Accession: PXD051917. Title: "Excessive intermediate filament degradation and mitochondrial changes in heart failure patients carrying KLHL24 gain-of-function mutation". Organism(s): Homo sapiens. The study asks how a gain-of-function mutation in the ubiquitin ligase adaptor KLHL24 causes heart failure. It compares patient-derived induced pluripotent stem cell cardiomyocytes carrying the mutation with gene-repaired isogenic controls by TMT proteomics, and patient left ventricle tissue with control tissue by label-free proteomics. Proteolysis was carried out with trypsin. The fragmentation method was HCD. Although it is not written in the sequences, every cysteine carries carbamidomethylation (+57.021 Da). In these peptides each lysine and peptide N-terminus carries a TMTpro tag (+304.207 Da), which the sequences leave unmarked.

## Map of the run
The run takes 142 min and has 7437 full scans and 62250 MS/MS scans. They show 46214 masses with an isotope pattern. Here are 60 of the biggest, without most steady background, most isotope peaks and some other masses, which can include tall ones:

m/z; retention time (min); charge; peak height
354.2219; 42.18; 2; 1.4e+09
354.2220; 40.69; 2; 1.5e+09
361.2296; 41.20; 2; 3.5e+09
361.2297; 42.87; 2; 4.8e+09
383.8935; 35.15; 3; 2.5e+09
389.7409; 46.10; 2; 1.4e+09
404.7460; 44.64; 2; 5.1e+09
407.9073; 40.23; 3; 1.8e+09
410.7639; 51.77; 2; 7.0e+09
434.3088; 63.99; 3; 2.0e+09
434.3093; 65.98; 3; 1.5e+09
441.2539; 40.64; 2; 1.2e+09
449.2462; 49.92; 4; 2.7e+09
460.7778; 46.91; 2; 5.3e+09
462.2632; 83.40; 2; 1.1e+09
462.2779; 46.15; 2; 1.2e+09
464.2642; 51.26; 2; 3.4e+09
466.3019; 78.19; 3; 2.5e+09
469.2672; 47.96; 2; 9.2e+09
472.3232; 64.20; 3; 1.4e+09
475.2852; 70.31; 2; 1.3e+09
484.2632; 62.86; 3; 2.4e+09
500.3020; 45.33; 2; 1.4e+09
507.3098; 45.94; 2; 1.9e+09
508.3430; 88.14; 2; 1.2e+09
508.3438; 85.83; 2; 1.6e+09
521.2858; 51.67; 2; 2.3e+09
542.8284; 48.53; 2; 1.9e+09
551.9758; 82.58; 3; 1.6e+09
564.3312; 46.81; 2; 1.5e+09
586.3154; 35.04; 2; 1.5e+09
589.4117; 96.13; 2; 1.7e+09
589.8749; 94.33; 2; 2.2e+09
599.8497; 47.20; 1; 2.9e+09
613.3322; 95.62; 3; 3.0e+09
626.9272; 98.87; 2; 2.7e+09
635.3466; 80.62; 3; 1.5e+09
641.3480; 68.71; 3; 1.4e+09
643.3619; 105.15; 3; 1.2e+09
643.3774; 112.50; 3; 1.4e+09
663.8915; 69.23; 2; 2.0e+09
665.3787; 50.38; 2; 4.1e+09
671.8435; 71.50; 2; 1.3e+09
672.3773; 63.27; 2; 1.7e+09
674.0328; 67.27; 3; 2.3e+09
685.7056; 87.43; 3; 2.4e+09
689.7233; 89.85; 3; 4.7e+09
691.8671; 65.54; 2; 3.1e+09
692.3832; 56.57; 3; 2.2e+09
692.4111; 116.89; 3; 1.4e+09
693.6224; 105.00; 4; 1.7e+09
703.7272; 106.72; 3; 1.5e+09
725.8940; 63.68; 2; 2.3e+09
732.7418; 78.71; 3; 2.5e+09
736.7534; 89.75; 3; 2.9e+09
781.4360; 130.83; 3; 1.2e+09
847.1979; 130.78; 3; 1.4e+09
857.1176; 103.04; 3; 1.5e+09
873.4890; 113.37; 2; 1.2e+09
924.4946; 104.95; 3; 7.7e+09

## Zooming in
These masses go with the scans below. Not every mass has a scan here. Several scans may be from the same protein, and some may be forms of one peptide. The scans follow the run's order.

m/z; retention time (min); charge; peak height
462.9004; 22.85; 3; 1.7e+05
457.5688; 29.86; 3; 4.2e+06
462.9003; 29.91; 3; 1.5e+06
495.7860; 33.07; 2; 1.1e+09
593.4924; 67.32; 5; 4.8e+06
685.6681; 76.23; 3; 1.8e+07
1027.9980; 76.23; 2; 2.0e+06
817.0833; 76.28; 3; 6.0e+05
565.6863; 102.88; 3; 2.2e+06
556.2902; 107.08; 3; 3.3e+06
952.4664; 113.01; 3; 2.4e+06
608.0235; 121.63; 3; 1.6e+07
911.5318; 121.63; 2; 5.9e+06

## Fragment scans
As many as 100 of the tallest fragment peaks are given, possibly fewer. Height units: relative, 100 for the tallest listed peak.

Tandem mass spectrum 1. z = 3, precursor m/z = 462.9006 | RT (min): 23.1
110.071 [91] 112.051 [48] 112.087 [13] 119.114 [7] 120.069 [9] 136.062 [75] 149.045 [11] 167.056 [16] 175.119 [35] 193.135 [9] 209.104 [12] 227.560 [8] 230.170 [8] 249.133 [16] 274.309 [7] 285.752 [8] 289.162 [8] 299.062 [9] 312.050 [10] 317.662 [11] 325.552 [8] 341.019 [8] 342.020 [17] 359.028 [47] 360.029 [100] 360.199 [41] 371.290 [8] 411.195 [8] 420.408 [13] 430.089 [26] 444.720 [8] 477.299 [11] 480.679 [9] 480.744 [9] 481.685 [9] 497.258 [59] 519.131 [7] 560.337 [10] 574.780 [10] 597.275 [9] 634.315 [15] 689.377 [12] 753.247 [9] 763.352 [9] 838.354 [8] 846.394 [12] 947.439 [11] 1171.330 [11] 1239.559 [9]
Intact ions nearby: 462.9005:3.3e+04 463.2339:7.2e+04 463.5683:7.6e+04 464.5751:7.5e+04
Interpretation: ATM(ox)EHHANR (99%)
Source protein: [Pyruvate dehydrogenase (acetyl-transferring)] kinase isozyme 1, mitochondrial (PDK1, Q15118)
Ion assignments:
110.071 → Imm-H
112.087 → Imm-R-NH3
175.119 → y1+
249.133 → y4++
289.162 → y2+
317.662 → y5++
360.199 → y3+
477.299 → b2+
497.258 → y4+
560.337 → b3-CH4SO+
634.315 → y5+
689.377 → b4-CH4SO+
763.352 → y6+
846.394 → y7-CH4SO+
947.439 → y8-CH4SO+

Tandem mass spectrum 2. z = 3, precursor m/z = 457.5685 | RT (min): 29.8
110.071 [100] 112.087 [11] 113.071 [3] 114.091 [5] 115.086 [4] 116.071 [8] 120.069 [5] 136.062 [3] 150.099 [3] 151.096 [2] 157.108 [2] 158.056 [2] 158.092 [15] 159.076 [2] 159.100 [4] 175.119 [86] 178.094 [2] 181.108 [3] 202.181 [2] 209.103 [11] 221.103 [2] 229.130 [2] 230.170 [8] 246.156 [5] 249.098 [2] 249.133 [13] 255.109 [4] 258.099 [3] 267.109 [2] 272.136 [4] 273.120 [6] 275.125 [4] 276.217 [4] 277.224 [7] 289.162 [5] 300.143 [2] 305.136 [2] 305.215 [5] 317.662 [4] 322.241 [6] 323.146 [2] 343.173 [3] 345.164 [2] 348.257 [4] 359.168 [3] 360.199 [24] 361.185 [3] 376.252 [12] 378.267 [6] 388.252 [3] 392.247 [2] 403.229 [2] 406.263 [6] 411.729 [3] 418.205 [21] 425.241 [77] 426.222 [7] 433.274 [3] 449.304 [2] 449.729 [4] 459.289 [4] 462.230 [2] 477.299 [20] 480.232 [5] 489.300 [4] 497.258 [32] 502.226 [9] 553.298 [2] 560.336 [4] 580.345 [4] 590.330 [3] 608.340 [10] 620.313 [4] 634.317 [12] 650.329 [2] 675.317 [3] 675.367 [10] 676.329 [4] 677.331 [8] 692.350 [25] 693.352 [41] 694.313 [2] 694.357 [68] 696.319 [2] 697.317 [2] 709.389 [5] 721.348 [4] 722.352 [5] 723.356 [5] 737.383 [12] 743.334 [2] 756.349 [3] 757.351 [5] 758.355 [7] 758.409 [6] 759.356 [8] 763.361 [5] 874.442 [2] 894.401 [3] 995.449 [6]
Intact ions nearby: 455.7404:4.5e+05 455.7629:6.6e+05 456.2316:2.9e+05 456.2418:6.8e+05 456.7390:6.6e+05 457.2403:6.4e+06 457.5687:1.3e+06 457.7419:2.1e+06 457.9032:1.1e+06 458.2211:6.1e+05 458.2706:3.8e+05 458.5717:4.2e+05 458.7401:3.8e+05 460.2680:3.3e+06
Against scan 1, the neutral mass is about 16.00 Da lighter. The peaks in common include that scan's y1+, y2+, y3+, y4+, y4++, y5+, y5++ and y6+.
Interpretation: ATMEHHANR (99%)
Source protein: [Pyruvate dehydrogenase (acetyl-transferring)] kinase isozyme 1, mitochondrial (PDK1, Q15118)
Ion assignments:
110.071 → Imm-H
112.087 → Imm-R-NH3
157.108 → y1-H2O+
158.092 → y1-NH3+
175.119 → y1+
181.108 → internal-HA-CO
209.103 → internal-HA
249.098 → internal-EH-H2O
249.133 → y4++
267.109 → internal-EH
272.136 → y2-NH3+
275.125 → internal-HH
289.162 → y2+
305.215 → whole tag
317.662 → y5++
323.146 → internal-HAN
343.173 → y3-NH3+
348.257 → a1+
360.199 → y3+
376.252 → b1+
449.304 → a2+
459.289 → b2-H2O+
477.299 → b2+
480.232 → y4-NH3+
497.258 → y4+
580.345 → a3+
590.330 → b3-H2O+
608.340 → b3+
634.317 → y5+
709.389 → a4+
737.383 → b4+
763.361 → y6+
874.442 → b5+
894.401 → y7+
995.449 → y8+

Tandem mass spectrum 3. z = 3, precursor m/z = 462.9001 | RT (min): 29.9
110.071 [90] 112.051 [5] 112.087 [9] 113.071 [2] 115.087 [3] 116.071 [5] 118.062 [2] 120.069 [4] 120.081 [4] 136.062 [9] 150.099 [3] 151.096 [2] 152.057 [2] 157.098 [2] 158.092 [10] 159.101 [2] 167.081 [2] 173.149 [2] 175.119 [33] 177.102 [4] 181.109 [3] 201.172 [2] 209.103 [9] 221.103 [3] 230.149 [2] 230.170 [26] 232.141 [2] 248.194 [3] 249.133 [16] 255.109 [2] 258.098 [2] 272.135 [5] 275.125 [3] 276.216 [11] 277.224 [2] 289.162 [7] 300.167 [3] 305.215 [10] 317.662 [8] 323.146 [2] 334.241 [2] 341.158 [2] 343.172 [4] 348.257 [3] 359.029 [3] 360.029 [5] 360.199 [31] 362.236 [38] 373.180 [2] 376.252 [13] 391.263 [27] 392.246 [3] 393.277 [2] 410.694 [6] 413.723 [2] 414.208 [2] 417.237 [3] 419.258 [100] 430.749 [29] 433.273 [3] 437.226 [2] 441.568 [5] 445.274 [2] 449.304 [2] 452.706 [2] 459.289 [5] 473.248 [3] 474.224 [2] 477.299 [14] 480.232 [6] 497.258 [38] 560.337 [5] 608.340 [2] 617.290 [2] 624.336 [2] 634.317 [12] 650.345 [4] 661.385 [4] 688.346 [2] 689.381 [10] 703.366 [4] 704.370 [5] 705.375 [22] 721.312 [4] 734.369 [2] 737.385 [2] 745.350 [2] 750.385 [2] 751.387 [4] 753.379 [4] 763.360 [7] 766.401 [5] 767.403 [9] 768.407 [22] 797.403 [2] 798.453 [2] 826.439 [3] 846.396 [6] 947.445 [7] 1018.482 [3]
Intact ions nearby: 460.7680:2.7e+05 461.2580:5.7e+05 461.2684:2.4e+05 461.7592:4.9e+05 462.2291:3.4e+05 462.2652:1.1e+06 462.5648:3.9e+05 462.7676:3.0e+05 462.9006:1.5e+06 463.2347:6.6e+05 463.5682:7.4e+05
The same precursor as scan 1, but 7 min later. The peaks in common include that scan's y1+, y2+, y3+, y4+, y4++, y5+, y5++ and y6+.
Interpretation: ATM(ox)EHHANR (99%)
Source protein: [Pyruvate dehydrogenase (acetyl-transferring)] kinase isozyme 1, mitochondrial (PDK1, Q15118)
Ion assignments:
110.071 → Imm-H
112.087 → Imm-R-NH3
158.092 → y1-NH3+
175.119 → y1+
249.133 → y4++
272.135 → y2-NH3+
289.162 → y2+
305.215 → whole tag
317.662 → y5++
323.146 → internal-HAN
343.172 → y3-NH3+
348.257 → a1+
360.199 → y3+
373.180 → y6-H2O++
376.252 → b1+
441.568 → parent-CH4SO+++
449.304 → a2+
459.289 → b2-H2O+
477.299 → b2+
480.232 → y4-NH3+
497.258 → y4+
560.337 → b3-CH4SO+
617.290 → y5-NH3+
624.336 → b3+
634.317 → y5+
689.381 → b4-CH4SO+
745.350 → y6-H2O+
753.379 → b4+
763.360 → y6+
826.439 → b5-CH4SO+
846.396 → y7-CH4SO+
947.445 → y8-CH4SO+

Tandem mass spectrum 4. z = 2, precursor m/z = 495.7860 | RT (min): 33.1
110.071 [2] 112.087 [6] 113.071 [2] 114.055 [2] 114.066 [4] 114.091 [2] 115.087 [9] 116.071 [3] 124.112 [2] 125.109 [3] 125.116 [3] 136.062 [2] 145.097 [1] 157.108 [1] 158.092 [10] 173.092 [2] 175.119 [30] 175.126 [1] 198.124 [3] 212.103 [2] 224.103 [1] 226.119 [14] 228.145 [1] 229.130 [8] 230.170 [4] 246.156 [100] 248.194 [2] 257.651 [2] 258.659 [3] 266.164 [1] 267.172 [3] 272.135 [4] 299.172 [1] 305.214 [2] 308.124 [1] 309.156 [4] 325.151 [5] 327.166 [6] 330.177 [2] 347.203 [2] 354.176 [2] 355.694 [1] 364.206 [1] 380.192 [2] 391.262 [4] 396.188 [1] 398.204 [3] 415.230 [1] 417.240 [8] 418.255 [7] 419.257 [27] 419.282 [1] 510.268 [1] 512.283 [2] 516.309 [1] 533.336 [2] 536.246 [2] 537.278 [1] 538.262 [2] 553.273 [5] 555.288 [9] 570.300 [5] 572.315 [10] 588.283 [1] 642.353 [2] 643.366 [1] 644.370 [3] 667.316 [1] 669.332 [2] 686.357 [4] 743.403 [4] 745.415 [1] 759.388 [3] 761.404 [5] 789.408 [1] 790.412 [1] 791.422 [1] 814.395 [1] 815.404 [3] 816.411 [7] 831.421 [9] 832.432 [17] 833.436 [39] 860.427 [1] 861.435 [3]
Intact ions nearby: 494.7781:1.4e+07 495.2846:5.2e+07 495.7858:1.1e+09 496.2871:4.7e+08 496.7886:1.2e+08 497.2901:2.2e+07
Interpretation: NAGPTAR (75%)
Source protein: C-X-C motif chemokine 16 (CXCL16, Q9H2A7), if the peptide is right
Ion assignments:
112.087 → Imm-R-NH3
145.097 → internal-TA-CO
157.108 → y1-H2O+
158.092 → y1-NH3+
173.092 → internal-TA
175.119 → y1+
226.119 → internal-AGP
228.145 → y2-H2O+
229.130 → y2-NH3+
246.156 → y2+
305.214 → whole tag
327.166 → internal-AGPT
330.177 → y3-NH3+
347.203 → y3+
391.262 → a1+
419.257 → b1+
555.288 → y6-NH3+
572.315 → y6+
644.370 → b4+
745.415 → b5+

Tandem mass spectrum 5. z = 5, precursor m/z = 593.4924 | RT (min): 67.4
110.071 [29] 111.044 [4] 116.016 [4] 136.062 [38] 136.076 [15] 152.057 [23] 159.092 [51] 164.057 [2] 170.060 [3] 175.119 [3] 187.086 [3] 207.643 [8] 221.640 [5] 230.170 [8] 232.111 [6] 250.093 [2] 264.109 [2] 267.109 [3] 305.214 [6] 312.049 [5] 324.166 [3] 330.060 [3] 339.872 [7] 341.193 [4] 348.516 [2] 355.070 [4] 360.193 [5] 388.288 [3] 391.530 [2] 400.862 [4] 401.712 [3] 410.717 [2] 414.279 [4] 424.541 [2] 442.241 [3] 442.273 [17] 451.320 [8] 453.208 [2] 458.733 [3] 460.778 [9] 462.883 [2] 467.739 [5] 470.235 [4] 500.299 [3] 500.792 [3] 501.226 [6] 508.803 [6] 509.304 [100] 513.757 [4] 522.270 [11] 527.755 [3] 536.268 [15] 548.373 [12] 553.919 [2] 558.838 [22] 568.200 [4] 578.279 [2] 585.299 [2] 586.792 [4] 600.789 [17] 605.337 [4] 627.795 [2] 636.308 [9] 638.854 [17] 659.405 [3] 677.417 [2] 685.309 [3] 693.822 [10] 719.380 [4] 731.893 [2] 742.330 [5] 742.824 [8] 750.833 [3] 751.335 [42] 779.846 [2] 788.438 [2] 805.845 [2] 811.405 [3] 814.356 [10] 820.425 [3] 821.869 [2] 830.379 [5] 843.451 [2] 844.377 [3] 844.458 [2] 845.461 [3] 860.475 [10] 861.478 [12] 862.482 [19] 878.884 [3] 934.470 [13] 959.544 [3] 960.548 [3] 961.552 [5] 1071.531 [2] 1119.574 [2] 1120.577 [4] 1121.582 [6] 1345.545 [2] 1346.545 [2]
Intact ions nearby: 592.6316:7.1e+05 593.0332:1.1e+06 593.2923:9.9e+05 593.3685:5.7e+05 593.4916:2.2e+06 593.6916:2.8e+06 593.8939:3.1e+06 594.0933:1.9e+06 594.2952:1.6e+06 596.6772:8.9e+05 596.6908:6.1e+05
Interpretation: HYNTNHEADDWCVPSREPK (99%)
Source protein: [Pyruvate dehydrogenase (acetyl-transferring)] kinase isozyme 1, mitochondrial (PDK1, Q15118)
Ion assignments:
110.071 → Imm-H
136.076 → Imm-Y
159.092 → Imm-W
221.640 → b1++
267.109 → internal-HE
305.214 → whole tag
339.872 → y6+++
341.193 → internal-PSR
360.193 → b3++
400.862 → b7+++
401.712 → b4-H2O++
410.717 → b4++
414.279 → a1+
424.541 → b8+++
442.273 → b1+
451.320 → y1+
458.733 → b5-H2O++
460.778 → y5++
462.883 → b9+++
467.739 → b5++
470.235 → internal-PSRE
500.299 → y6-H2O++
500.792 → y6-NH3++
501.226 → b10+++
509.304 → y6++
527.755 → b6-NH3++
536.268 → b6++
548.373 → y2+
558.838 → y7++
600.789 → b7++
605.337 → b2+
627.795 → b8-NH3++
636.308 → b8++
638.854 → y8++
659.405 → y3-H2O+
677.417 → y3+
685.309 → b9-NH3++
693.822 → b9++
719.380 → b3+
731.893 → y9++
742.330 → b10-H2O++
742.824 → b10-NH3++
751.335 → b10++
820.425 → b4+
844.377 → b11++
934.470 → b5+
1071.531 → b6+

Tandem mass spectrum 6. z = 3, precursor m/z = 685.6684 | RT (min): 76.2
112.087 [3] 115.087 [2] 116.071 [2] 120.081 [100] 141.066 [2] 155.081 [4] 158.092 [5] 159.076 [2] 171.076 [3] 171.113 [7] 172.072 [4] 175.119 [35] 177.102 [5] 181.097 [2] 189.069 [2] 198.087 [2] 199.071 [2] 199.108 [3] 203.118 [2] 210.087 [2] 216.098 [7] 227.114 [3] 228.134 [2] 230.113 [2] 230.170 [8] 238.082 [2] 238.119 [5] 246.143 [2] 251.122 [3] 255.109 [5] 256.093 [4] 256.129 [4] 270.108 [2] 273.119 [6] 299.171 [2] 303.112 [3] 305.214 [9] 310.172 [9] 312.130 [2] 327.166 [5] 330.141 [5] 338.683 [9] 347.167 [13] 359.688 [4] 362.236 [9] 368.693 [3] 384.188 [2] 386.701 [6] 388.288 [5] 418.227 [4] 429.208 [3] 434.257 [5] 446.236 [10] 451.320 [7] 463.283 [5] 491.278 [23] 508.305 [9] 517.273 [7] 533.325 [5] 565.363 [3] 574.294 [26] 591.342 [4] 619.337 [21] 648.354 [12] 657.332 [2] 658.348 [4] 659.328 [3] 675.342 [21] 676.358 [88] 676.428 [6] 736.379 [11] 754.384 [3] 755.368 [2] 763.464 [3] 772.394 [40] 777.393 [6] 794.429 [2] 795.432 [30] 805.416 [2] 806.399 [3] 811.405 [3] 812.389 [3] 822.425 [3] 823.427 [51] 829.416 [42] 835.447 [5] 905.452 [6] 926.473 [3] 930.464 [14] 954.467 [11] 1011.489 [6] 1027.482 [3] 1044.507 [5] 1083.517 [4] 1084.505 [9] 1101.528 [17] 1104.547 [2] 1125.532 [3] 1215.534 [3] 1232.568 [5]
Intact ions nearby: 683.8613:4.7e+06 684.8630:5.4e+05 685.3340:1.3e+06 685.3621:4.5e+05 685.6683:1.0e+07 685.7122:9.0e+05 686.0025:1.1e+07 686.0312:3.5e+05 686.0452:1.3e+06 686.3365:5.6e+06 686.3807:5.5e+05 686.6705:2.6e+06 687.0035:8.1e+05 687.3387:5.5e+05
Interpretation: GEQGFMGNTGPTGAVGDR (99%)
Source protein: Collagen alpha-2(IV) chain (COL4A2, P08572)
Ion assignments:
112.087 → Imm-R-NH3
120.081 → Imm-F
141.066 → internal-TG-H2O
155.081 → internal-GP
158.092 → y1-NH3+
159.076 → internal-TG
171.113 → internal-AV
172.072 → internal-GN
175.119 → y1+
181.097 → internal-PT-H2O
189.069 → internal-MG
198.087 → internal-NT-H2O
199.108 → internal-PT
216.098 → internal-NT
228.134 → internal-GAV
230.113 → internal-TGA
238.119 → internal-TGP-H2O
256.129 → internal-TGP
273.119 → y2-NH3+
303.112 → internal-MGN
305.214 → whole tag
327.166 → internal-PTGA
330.141 → y3-NH3+
347.167 → y3+
362.236 → b1+
386.701 → y8++
429.208 → y4-NH3+
446.236 → y4+
463.283 → a2+
491.278 → b2+
517.273 → y5+
574.294 → y6+
591.342 → a3+
619.337 → b3+
657.332 → y7-H2O+
658.348 → b4-H2O+
659.328 → b4-NH3+
675.342 → y7+
676.358 → b4+
754.384 → y8-H2O+
755.368 → y8-NH3+
772.394 → y8+
795.432 → a5+
805.416 → b5-H2O+
806.399 → b5-NH3+
811.405 → y9-H2O+
812.389 → y9-NH3+
823.427 → b5+
829.416 → y9+
926.473 → a6+
930.464 → y10+
954.467 → b6+
1011.489 → b7+
1027.482 → y11-NH3+
1044.507 → y11+
1083.517 → y12-H2O+
1084.505 → y12-NH3+
1101.528 → y12+
1125.532 → b8+
1215.534 → y13-NH3+
1232.568 → y13+

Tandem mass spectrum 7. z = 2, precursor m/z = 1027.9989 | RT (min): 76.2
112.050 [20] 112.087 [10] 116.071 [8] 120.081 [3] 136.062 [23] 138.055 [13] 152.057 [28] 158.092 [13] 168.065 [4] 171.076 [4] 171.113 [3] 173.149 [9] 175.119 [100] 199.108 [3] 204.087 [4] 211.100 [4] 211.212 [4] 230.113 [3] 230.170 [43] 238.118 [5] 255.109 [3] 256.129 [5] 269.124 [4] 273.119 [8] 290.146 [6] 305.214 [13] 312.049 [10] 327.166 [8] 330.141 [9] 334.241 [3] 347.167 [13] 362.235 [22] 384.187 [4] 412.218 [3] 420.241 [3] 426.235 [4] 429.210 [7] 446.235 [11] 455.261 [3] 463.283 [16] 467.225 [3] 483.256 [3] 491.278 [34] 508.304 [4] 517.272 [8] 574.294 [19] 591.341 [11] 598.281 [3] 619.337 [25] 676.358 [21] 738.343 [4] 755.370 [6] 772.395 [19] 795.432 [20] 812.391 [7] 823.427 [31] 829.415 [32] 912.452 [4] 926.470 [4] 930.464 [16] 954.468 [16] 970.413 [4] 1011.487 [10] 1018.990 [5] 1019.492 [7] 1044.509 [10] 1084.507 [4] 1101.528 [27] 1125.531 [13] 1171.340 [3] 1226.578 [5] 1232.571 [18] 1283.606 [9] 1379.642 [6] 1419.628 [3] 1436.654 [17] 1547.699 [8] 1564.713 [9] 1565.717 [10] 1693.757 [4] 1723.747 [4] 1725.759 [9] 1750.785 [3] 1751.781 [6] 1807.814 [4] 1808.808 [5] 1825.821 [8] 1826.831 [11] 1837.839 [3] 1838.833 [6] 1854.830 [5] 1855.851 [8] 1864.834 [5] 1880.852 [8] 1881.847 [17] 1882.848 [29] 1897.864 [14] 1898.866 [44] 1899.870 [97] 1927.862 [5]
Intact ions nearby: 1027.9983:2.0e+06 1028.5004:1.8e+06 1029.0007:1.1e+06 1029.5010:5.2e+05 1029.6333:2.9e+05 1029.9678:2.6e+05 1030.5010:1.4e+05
The same neutral mass as scan 6, at another charge and at about the same time. Shared peaks include that scan's y5+, y6+, y8+, y9+, y10+, y11+, y12+ and y13+.
Interpretation: GEQGFMGNTGPTGAVGDR (99%)
Source protein: Collagen alpha-2(IV) chain (COL4A2, P08572)
Ion assignments:
112.087 → Imm-R-NH3
120.081 → Imm-F
158.092 → y1-NH3+
171.113 → internal-AV
175.119 → y1+
199.108 → internal-PT
230.113 → internal-TGA
238.118 → internal-TGP-H2O
256.129 → internal-TGP
273.119 → y2-NH3+
290.146 → y2+
305.214 → whole tag
327.166 → internal-PTGA
330.141 → y3-NH3+
334.241 → a1+
347.167 → y3+
362.235 → b1+
426.235 → internal-PTGAV
429.210 → y4-NH3+
446.235 → y4+
463.283 → a2+
483.256 → internal-PTGAVG
491.278 → b2+
517.272 → y5+
574.294 → y6+
591.341 → a3+
619.337 → b3+
676.358 → b4+
755.370 → y8-NH3+
772.395 → y8+
795.432 → a5+
812.391 → y9-NH3+
823.427 → b5+
829.415 → y9+
912.452 → y10-H2O+
926.470 → a6+
930.464 → y10+
954.468 → b6+
1011.487 → b7+
1018.990 → parent-H2O++
1019.492 → parent-NH3++
1044.509 → y11+
1084.507 → y12-NH3+
1101.528 → y12+
1125.531 → b8+
1226.578 → b9+
1232.571 → y13+
1283.606 → b10+
1379.642 → y14+
1419.628 → y15-NH3+
1436.654 → y15+
1547.699 → y16-NH3+
1564.713 → y16+
1565.717 → y16+ M+1
1693.757 → y17+

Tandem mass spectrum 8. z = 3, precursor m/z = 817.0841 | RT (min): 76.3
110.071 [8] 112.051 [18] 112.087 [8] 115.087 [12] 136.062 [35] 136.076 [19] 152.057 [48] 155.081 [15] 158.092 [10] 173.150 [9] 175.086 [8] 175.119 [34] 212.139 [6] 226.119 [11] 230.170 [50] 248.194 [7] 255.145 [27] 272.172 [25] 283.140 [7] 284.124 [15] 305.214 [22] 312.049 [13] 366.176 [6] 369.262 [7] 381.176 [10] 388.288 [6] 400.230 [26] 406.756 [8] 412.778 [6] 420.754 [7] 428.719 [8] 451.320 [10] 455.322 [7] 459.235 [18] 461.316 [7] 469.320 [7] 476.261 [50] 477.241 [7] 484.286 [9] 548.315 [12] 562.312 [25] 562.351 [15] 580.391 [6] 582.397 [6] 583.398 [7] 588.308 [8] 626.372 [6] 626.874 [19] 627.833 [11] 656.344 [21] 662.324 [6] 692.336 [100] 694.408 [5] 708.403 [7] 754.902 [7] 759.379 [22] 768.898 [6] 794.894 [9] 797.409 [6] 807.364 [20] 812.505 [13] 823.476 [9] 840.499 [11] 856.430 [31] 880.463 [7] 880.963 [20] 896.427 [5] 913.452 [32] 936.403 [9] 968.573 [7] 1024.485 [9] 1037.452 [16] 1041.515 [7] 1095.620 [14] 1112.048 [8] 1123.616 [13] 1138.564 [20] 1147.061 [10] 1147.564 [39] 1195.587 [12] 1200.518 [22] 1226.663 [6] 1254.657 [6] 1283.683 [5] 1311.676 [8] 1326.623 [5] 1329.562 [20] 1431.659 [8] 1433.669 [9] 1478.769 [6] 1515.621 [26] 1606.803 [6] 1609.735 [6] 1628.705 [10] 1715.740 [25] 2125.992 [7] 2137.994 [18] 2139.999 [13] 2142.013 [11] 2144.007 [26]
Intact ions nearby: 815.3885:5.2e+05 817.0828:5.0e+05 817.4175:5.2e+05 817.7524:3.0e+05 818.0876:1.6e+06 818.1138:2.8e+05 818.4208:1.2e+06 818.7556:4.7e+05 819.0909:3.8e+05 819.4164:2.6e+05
Interpretation: RGPPGAPGEMGPQGPPGEPGFR (99%)
Source protein: Collagen alpha-2(IV) chain (COL4A2, P08572)
Ion assignments:
112.087 → Imm-R-NH3
158.092 → y1-NH3+
175.119 → y1+
226.119 → internal-PGA
283.140 → internal-GPQ
284.124 → internal-PGE
305.214 → whole tag
381.176 → internal-PPGE
420.754 → b6++
428.719 → y8++
459.235 → y4-NH3+
461.316 → b1+
476.261 → y4+
562.312 → b9++
627.833 → b10++
656.344 → b11++
662.324 → y6+
759.379 → y7+
768.898 → b13++
797.409 → b14++
812.505 → a6+
823.476 → b6-NH3+
840.499 → b6+
856.430 → y8+
896.427 → y9-NH3+
913.452 → y9+
1024.485 → y10-NH3+
1041.515 → y10+
1095.620 → a9+
1123.616 → b9+
1138.564 → y11+
1195.587 → y12+
1226.663 → a10+
1254.657 → b10+
1283.683 → a11+
1311.676 → b11+
1326.623 → y13+
1609.735 → y16+

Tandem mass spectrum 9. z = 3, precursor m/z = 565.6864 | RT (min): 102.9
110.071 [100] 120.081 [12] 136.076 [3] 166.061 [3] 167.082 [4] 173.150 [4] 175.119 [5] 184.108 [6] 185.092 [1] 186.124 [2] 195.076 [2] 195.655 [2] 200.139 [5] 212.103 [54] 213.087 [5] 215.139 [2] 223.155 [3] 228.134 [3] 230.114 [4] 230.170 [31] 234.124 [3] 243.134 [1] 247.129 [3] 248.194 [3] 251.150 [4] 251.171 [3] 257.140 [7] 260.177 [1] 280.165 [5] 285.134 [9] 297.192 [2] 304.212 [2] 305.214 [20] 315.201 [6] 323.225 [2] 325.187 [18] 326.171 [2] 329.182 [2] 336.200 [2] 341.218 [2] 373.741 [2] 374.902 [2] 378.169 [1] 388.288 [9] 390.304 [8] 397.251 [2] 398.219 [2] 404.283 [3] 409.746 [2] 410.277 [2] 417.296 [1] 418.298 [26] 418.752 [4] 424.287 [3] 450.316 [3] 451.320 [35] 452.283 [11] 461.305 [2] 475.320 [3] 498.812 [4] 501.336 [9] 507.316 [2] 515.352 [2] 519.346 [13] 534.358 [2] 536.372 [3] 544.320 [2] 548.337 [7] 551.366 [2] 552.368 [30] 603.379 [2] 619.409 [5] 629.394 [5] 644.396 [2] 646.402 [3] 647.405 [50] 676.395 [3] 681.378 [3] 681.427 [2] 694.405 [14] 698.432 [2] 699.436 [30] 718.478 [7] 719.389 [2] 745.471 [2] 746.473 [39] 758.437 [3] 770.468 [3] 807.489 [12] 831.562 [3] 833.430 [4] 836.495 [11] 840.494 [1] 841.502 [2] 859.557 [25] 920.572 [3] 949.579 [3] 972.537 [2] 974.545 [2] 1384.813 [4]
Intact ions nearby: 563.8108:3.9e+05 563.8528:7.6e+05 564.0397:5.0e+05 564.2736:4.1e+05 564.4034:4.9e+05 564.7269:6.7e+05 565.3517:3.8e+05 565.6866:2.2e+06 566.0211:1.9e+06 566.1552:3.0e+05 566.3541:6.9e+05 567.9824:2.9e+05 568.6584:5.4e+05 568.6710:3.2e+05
Interpretation: ITQVLHFTK (99%)
Source protein: Complement C4-A (C4A, P0C0L4) (or a close relative)
Ion assignments:
110.071 → Imm-H
120.081 → Imm-F
200.139 → internal-QV-CO
212.103 → internal-TQ-H2O
223.155 → internal-LH-CO
228.134 → internal-QV
230.114 → internal-TQ
251.150 → internal-LH
257.140 → internal-HF-CO
285.134 → internal-HF
305.214 → whole tag
329.182 → internal-TQV
341.218 → y3-H2O++
390.304 → a1+
398.219 → internal-LHF
409.746 → y4-H2O++
418.298 → b1+
418.752 → y4++
451.320 → y1+
498.812 → b6++
501.336 → b2-H2O+
519.346 → b2+
534.358 → y2-H2O+
552.368 → y2+
619.409 → a3+
629.394 → b3-H2O+
647.405 → b3+
681.427 → y3-H2O+
699.436 → y3+
718.478 → a4+
746.473 → b4+
831.562 → a5+
836.495 → y4+
859.557 → b5+
949.579 → y5+

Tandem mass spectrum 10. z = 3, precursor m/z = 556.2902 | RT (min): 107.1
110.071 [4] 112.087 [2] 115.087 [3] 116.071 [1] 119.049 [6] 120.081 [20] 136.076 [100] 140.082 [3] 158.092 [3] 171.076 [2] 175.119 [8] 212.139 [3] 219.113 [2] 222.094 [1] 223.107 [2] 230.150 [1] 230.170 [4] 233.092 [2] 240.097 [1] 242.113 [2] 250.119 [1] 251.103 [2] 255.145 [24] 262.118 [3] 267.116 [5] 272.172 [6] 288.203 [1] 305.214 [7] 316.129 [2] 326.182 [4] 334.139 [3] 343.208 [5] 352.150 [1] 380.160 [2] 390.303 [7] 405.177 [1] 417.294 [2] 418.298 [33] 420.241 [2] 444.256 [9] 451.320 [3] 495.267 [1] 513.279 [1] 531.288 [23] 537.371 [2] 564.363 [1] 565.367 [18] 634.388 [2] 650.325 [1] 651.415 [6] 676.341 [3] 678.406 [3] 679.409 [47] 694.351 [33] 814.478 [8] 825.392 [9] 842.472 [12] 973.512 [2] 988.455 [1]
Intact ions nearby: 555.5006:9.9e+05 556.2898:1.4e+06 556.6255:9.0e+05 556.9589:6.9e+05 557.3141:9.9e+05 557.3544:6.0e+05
Interpretation: LFNYMYSTAPR (99%)
Source protein: [Pyruvate dehydrogenase (acetyl-transferring)] kinase isozyme 1, mitochondrial (PDK1, Q15118) (or a close relative)
Ion assignments:
112.087 → Imm-R-NH3
120.081 → Imm-F
136.076 → Imm-Y
158.092 → y1-NH3+
175.119 → y1+
223.107 → internal-YS-CO
233.092 → internal-YS-H2O
251.103 → internal-YS
255.145 → y2-NH3+
262.118 → internal-FN
272.172 → y2+
305.214 → whole tag
326.182 → y3-NH3+
334.139 → internal-YST-H2O
343.208 → y3+
352.150 → internal-YST
390.303 → a1+
418.298 → b1+
444.256 → y4+
513.279 → y5-H2O+
531.288 → y5+
537.371 → a2+
565.367 → b2+
651.415 → a3+
676.341 → y6-H2O+
679.409 → b3+
694.351 → y6+
814.478 → a4+
825.392 → y7+
842.472 → b4+
973.512 → b5+
988.455 → y8+

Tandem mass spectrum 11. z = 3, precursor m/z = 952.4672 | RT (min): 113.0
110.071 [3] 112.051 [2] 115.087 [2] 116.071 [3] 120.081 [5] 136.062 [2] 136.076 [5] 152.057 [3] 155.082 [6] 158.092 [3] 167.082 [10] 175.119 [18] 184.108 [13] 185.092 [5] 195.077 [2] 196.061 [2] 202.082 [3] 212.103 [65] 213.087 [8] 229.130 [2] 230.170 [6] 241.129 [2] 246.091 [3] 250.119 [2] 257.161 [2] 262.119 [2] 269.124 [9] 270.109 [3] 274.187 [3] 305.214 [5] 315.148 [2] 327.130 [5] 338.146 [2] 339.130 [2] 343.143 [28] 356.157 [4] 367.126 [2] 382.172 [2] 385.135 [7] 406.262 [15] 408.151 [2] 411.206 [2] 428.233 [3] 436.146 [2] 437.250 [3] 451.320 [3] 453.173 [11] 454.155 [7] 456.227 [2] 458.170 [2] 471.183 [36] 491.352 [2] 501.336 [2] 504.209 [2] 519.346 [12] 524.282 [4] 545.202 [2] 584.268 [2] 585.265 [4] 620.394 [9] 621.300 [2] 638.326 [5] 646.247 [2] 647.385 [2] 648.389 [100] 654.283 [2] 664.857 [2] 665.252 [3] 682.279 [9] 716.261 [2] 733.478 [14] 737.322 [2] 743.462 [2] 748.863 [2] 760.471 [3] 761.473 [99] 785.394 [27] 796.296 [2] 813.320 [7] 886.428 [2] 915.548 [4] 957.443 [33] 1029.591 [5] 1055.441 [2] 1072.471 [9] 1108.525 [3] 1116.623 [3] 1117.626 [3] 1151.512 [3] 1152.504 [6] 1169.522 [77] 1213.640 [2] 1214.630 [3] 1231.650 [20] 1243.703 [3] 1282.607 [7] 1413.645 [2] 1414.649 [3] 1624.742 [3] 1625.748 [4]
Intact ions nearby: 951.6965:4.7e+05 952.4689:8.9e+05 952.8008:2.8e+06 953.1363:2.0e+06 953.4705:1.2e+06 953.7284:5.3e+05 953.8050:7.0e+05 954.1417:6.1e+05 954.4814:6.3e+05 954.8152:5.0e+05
Interpretation: TLEIPGNSDPNMIPDGDFNSYVR (99%)
Source protein: Complement C4-A (C4A, P0C0L4) (or a close relative)
Ion assignments:
120.081 → Imm-F
136.076 → Imm-Y
155.082 → internal-PG
158.092 → y1-NH3+
175.119 → y1+
184.108 → internal-PN-CO
185.092 → internal-DP-CO
202.082 → internal-NS
212.103 → internal-PN
213.087 → internal-DP
246.091 → internal-NM
257.161 → y2-NH3+
262.119 → internal-FN
269.124 → internal-PGN
270.109 → internal-PDG
274.187 → y2+
305.214 → whole tag
327.130 → internal-DPN
343.143 → internal-PNM
356.157 → internal-PGNS
385.135 → internal-PDGD
406.262 → b1+
437.250 → y3+
456.227 → internal-PNMI
458.170 → internal-DPNM
471.183 → internal-PGNSD
491.352 → a2+
501.336 → b2-H2O+
519.346 → b2+
524.282 → y4+
585.265 → y10++
620.394 → a3+
621.300 → y5-NH3+
638.326 → y5+
646.247 → internal-PDGDFN
648.389 → b3+
733.478 → a4+
743.462 → b4-H2O+
761.473 → b4+
785.394 → y6+
915.548 → b6+
957.443 → y8+
1029.591 → b7+
1055.441 → y9-NH3+
1072.471 → y9+
1116.623 → b8+
1117.626 → b8+ M+1
1151.512 → y10-H2O+
1152.504 → y10-NH3+
1169.522 → y10+
1213.640 → b9-H2O+
1214.630 → b9-NH3+
1231.650 → b9+
1282.607 → y11+
1413.645 → y12+
1414.649 → y12+ M+1
1624.742 → y14+
1625.748 → y14+ M+1

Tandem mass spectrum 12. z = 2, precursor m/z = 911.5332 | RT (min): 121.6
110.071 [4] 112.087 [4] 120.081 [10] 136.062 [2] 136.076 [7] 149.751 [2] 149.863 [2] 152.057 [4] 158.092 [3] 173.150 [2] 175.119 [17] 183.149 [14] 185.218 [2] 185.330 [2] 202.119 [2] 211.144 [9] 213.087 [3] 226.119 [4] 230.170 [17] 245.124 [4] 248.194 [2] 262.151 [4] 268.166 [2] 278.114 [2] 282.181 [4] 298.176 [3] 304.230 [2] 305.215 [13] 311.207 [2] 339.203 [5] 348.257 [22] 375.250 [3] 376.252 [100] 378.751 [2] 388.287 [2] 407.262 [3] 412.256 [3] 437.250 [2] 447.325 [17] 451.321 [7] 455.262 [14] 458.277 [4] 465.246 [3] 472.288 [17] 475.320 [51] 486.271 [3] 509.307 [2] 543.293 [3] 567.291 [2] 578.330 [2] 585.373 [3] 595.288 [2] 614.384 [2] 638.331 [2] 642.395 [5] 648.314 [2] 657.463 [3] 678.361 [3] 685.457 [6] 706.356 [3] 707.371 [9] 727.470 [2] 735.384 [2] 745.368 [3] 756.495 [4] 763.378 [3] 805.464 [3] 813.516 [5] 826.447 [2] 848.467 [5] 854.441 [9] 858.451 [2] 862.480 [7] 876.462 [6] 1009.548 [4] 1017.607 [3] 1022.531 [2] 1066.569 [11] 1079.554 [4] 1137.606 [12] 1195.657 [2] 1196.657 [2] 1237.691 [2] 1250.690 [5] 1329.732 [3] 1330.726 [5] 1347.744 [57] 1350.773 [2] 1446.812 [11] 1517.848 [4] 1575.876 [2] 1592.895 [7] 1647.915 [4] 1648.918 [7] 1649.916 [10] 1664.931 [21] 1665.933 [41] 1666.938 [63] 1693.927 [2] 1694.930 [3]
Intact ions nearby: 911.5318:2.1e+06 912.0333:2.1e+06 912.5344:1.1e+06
Interpretation: AVPLAGFGYGLPISR (99%)
Source protein: [Pyruvate dehydrogenase (acetyl-transferring)] kinase isozyme 1, mitochondrial (PDK1, Q15118)
Ion assignments:
112.087 → Imm-R-NH3
120.081 → Imm-F
136.076 → Imm-Y
158.092 → y1-NH3+
175.119 → y1+
183.149 → internal-PL-CO
211.144 → internal-PL
245.124 → y2-NH3+
262.151 → y2+
268.166 → internal-GLP
278.114 → internal-GYG
282.181 → internal-PLA
298.176 → internal-PIS
305.215 → whole tag
339.203 → internal-PLAG
348.257 → a1+
376.252 → b1+
447.325 → a2+
455.262 → y4-NH3+
472.288 → y4+
475.320 → b2+
486.271 → internal-PLAGF
543.293 → internal-PLAGFG
585.373 → y5+
642.395 → y6+
657.463 → a4+
685.457 → b4+
756.495 → b5+
805.464 → y7+
813.516 → b6+
862.480 → y8+
1009.548 → y9+
1017.607 → b8+
1066.569 → y10+
1137.606 → y11+
1237.691 → b10+
1250.690 → y12+
1329.732 → y13-H2O+
1330.726 → y13-NH3+
1347.744 → y13+
1350.773 → b11+
1446.812 → y14+

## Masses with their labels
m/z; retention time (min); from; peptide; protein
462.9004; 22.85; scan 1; ATM(ox)EHHANR; PDK1
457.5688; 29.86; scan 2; ATMEHHANR; PDK1
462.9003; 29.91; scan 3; ATM(ox)EHHANR; PDK1
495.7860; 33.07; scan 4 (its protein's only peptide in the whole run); NAGPTAR (uncertain); CXCL16, if the peptide is right (rests on one peptide)
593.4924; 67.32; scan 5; HYNTNHEADDWCVPSREPK; PDK1
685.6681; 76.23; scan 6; GEQGFMGNTGPTGAVGDR; COL4A2
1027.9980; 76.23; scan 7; GEQGFMGNTGPTGAVGDR; COL4A2
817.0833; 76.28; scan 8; RGPPGAPGEMGPQGPPGEPGFR; COL4A2
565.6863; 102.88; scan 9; ITQVLHFTK; C4A (or a close relative)
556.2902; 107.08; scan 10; LFNYMYSTAPR; PDK1 (or a close relative)
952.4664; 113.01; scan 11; TLEIPGNSDPNMIPDGDFNSYVR; C4A (or a close relative)
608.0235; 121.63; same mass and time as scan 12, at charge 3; AVPLAGFGYGLPISR; PDK1
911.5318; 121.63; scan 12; AVPLAGFGYGLPISR; PDK1

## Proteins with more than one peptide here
- Scans 1, 2, 3, 5, 10 and 12: 4 peptides of [Pyruvate dehydrogenase (acetyl-transferring)] kinase isozyme 1, mitochondrial (PDK1, Q15118). These scans cover residues 287-295, 331-341, 349-363 and 410-428 of its 436 residues. 1 of the peptides could also come from a close relative.
- Scans 6, 7 and 8: 2 peptides of Collagen alpha-2(IV) chain (COL4A2, P08572). These scans cover residues 1350-1367 and 1410-1431 of its 1712 residues.
- Scans 9 and 11: 2 peptides of Complement C4-A (C4A, P0C0L4). These scans cover residues 957-979 and 1647-1655 of its 1744 residues. Each could also come from a close relative.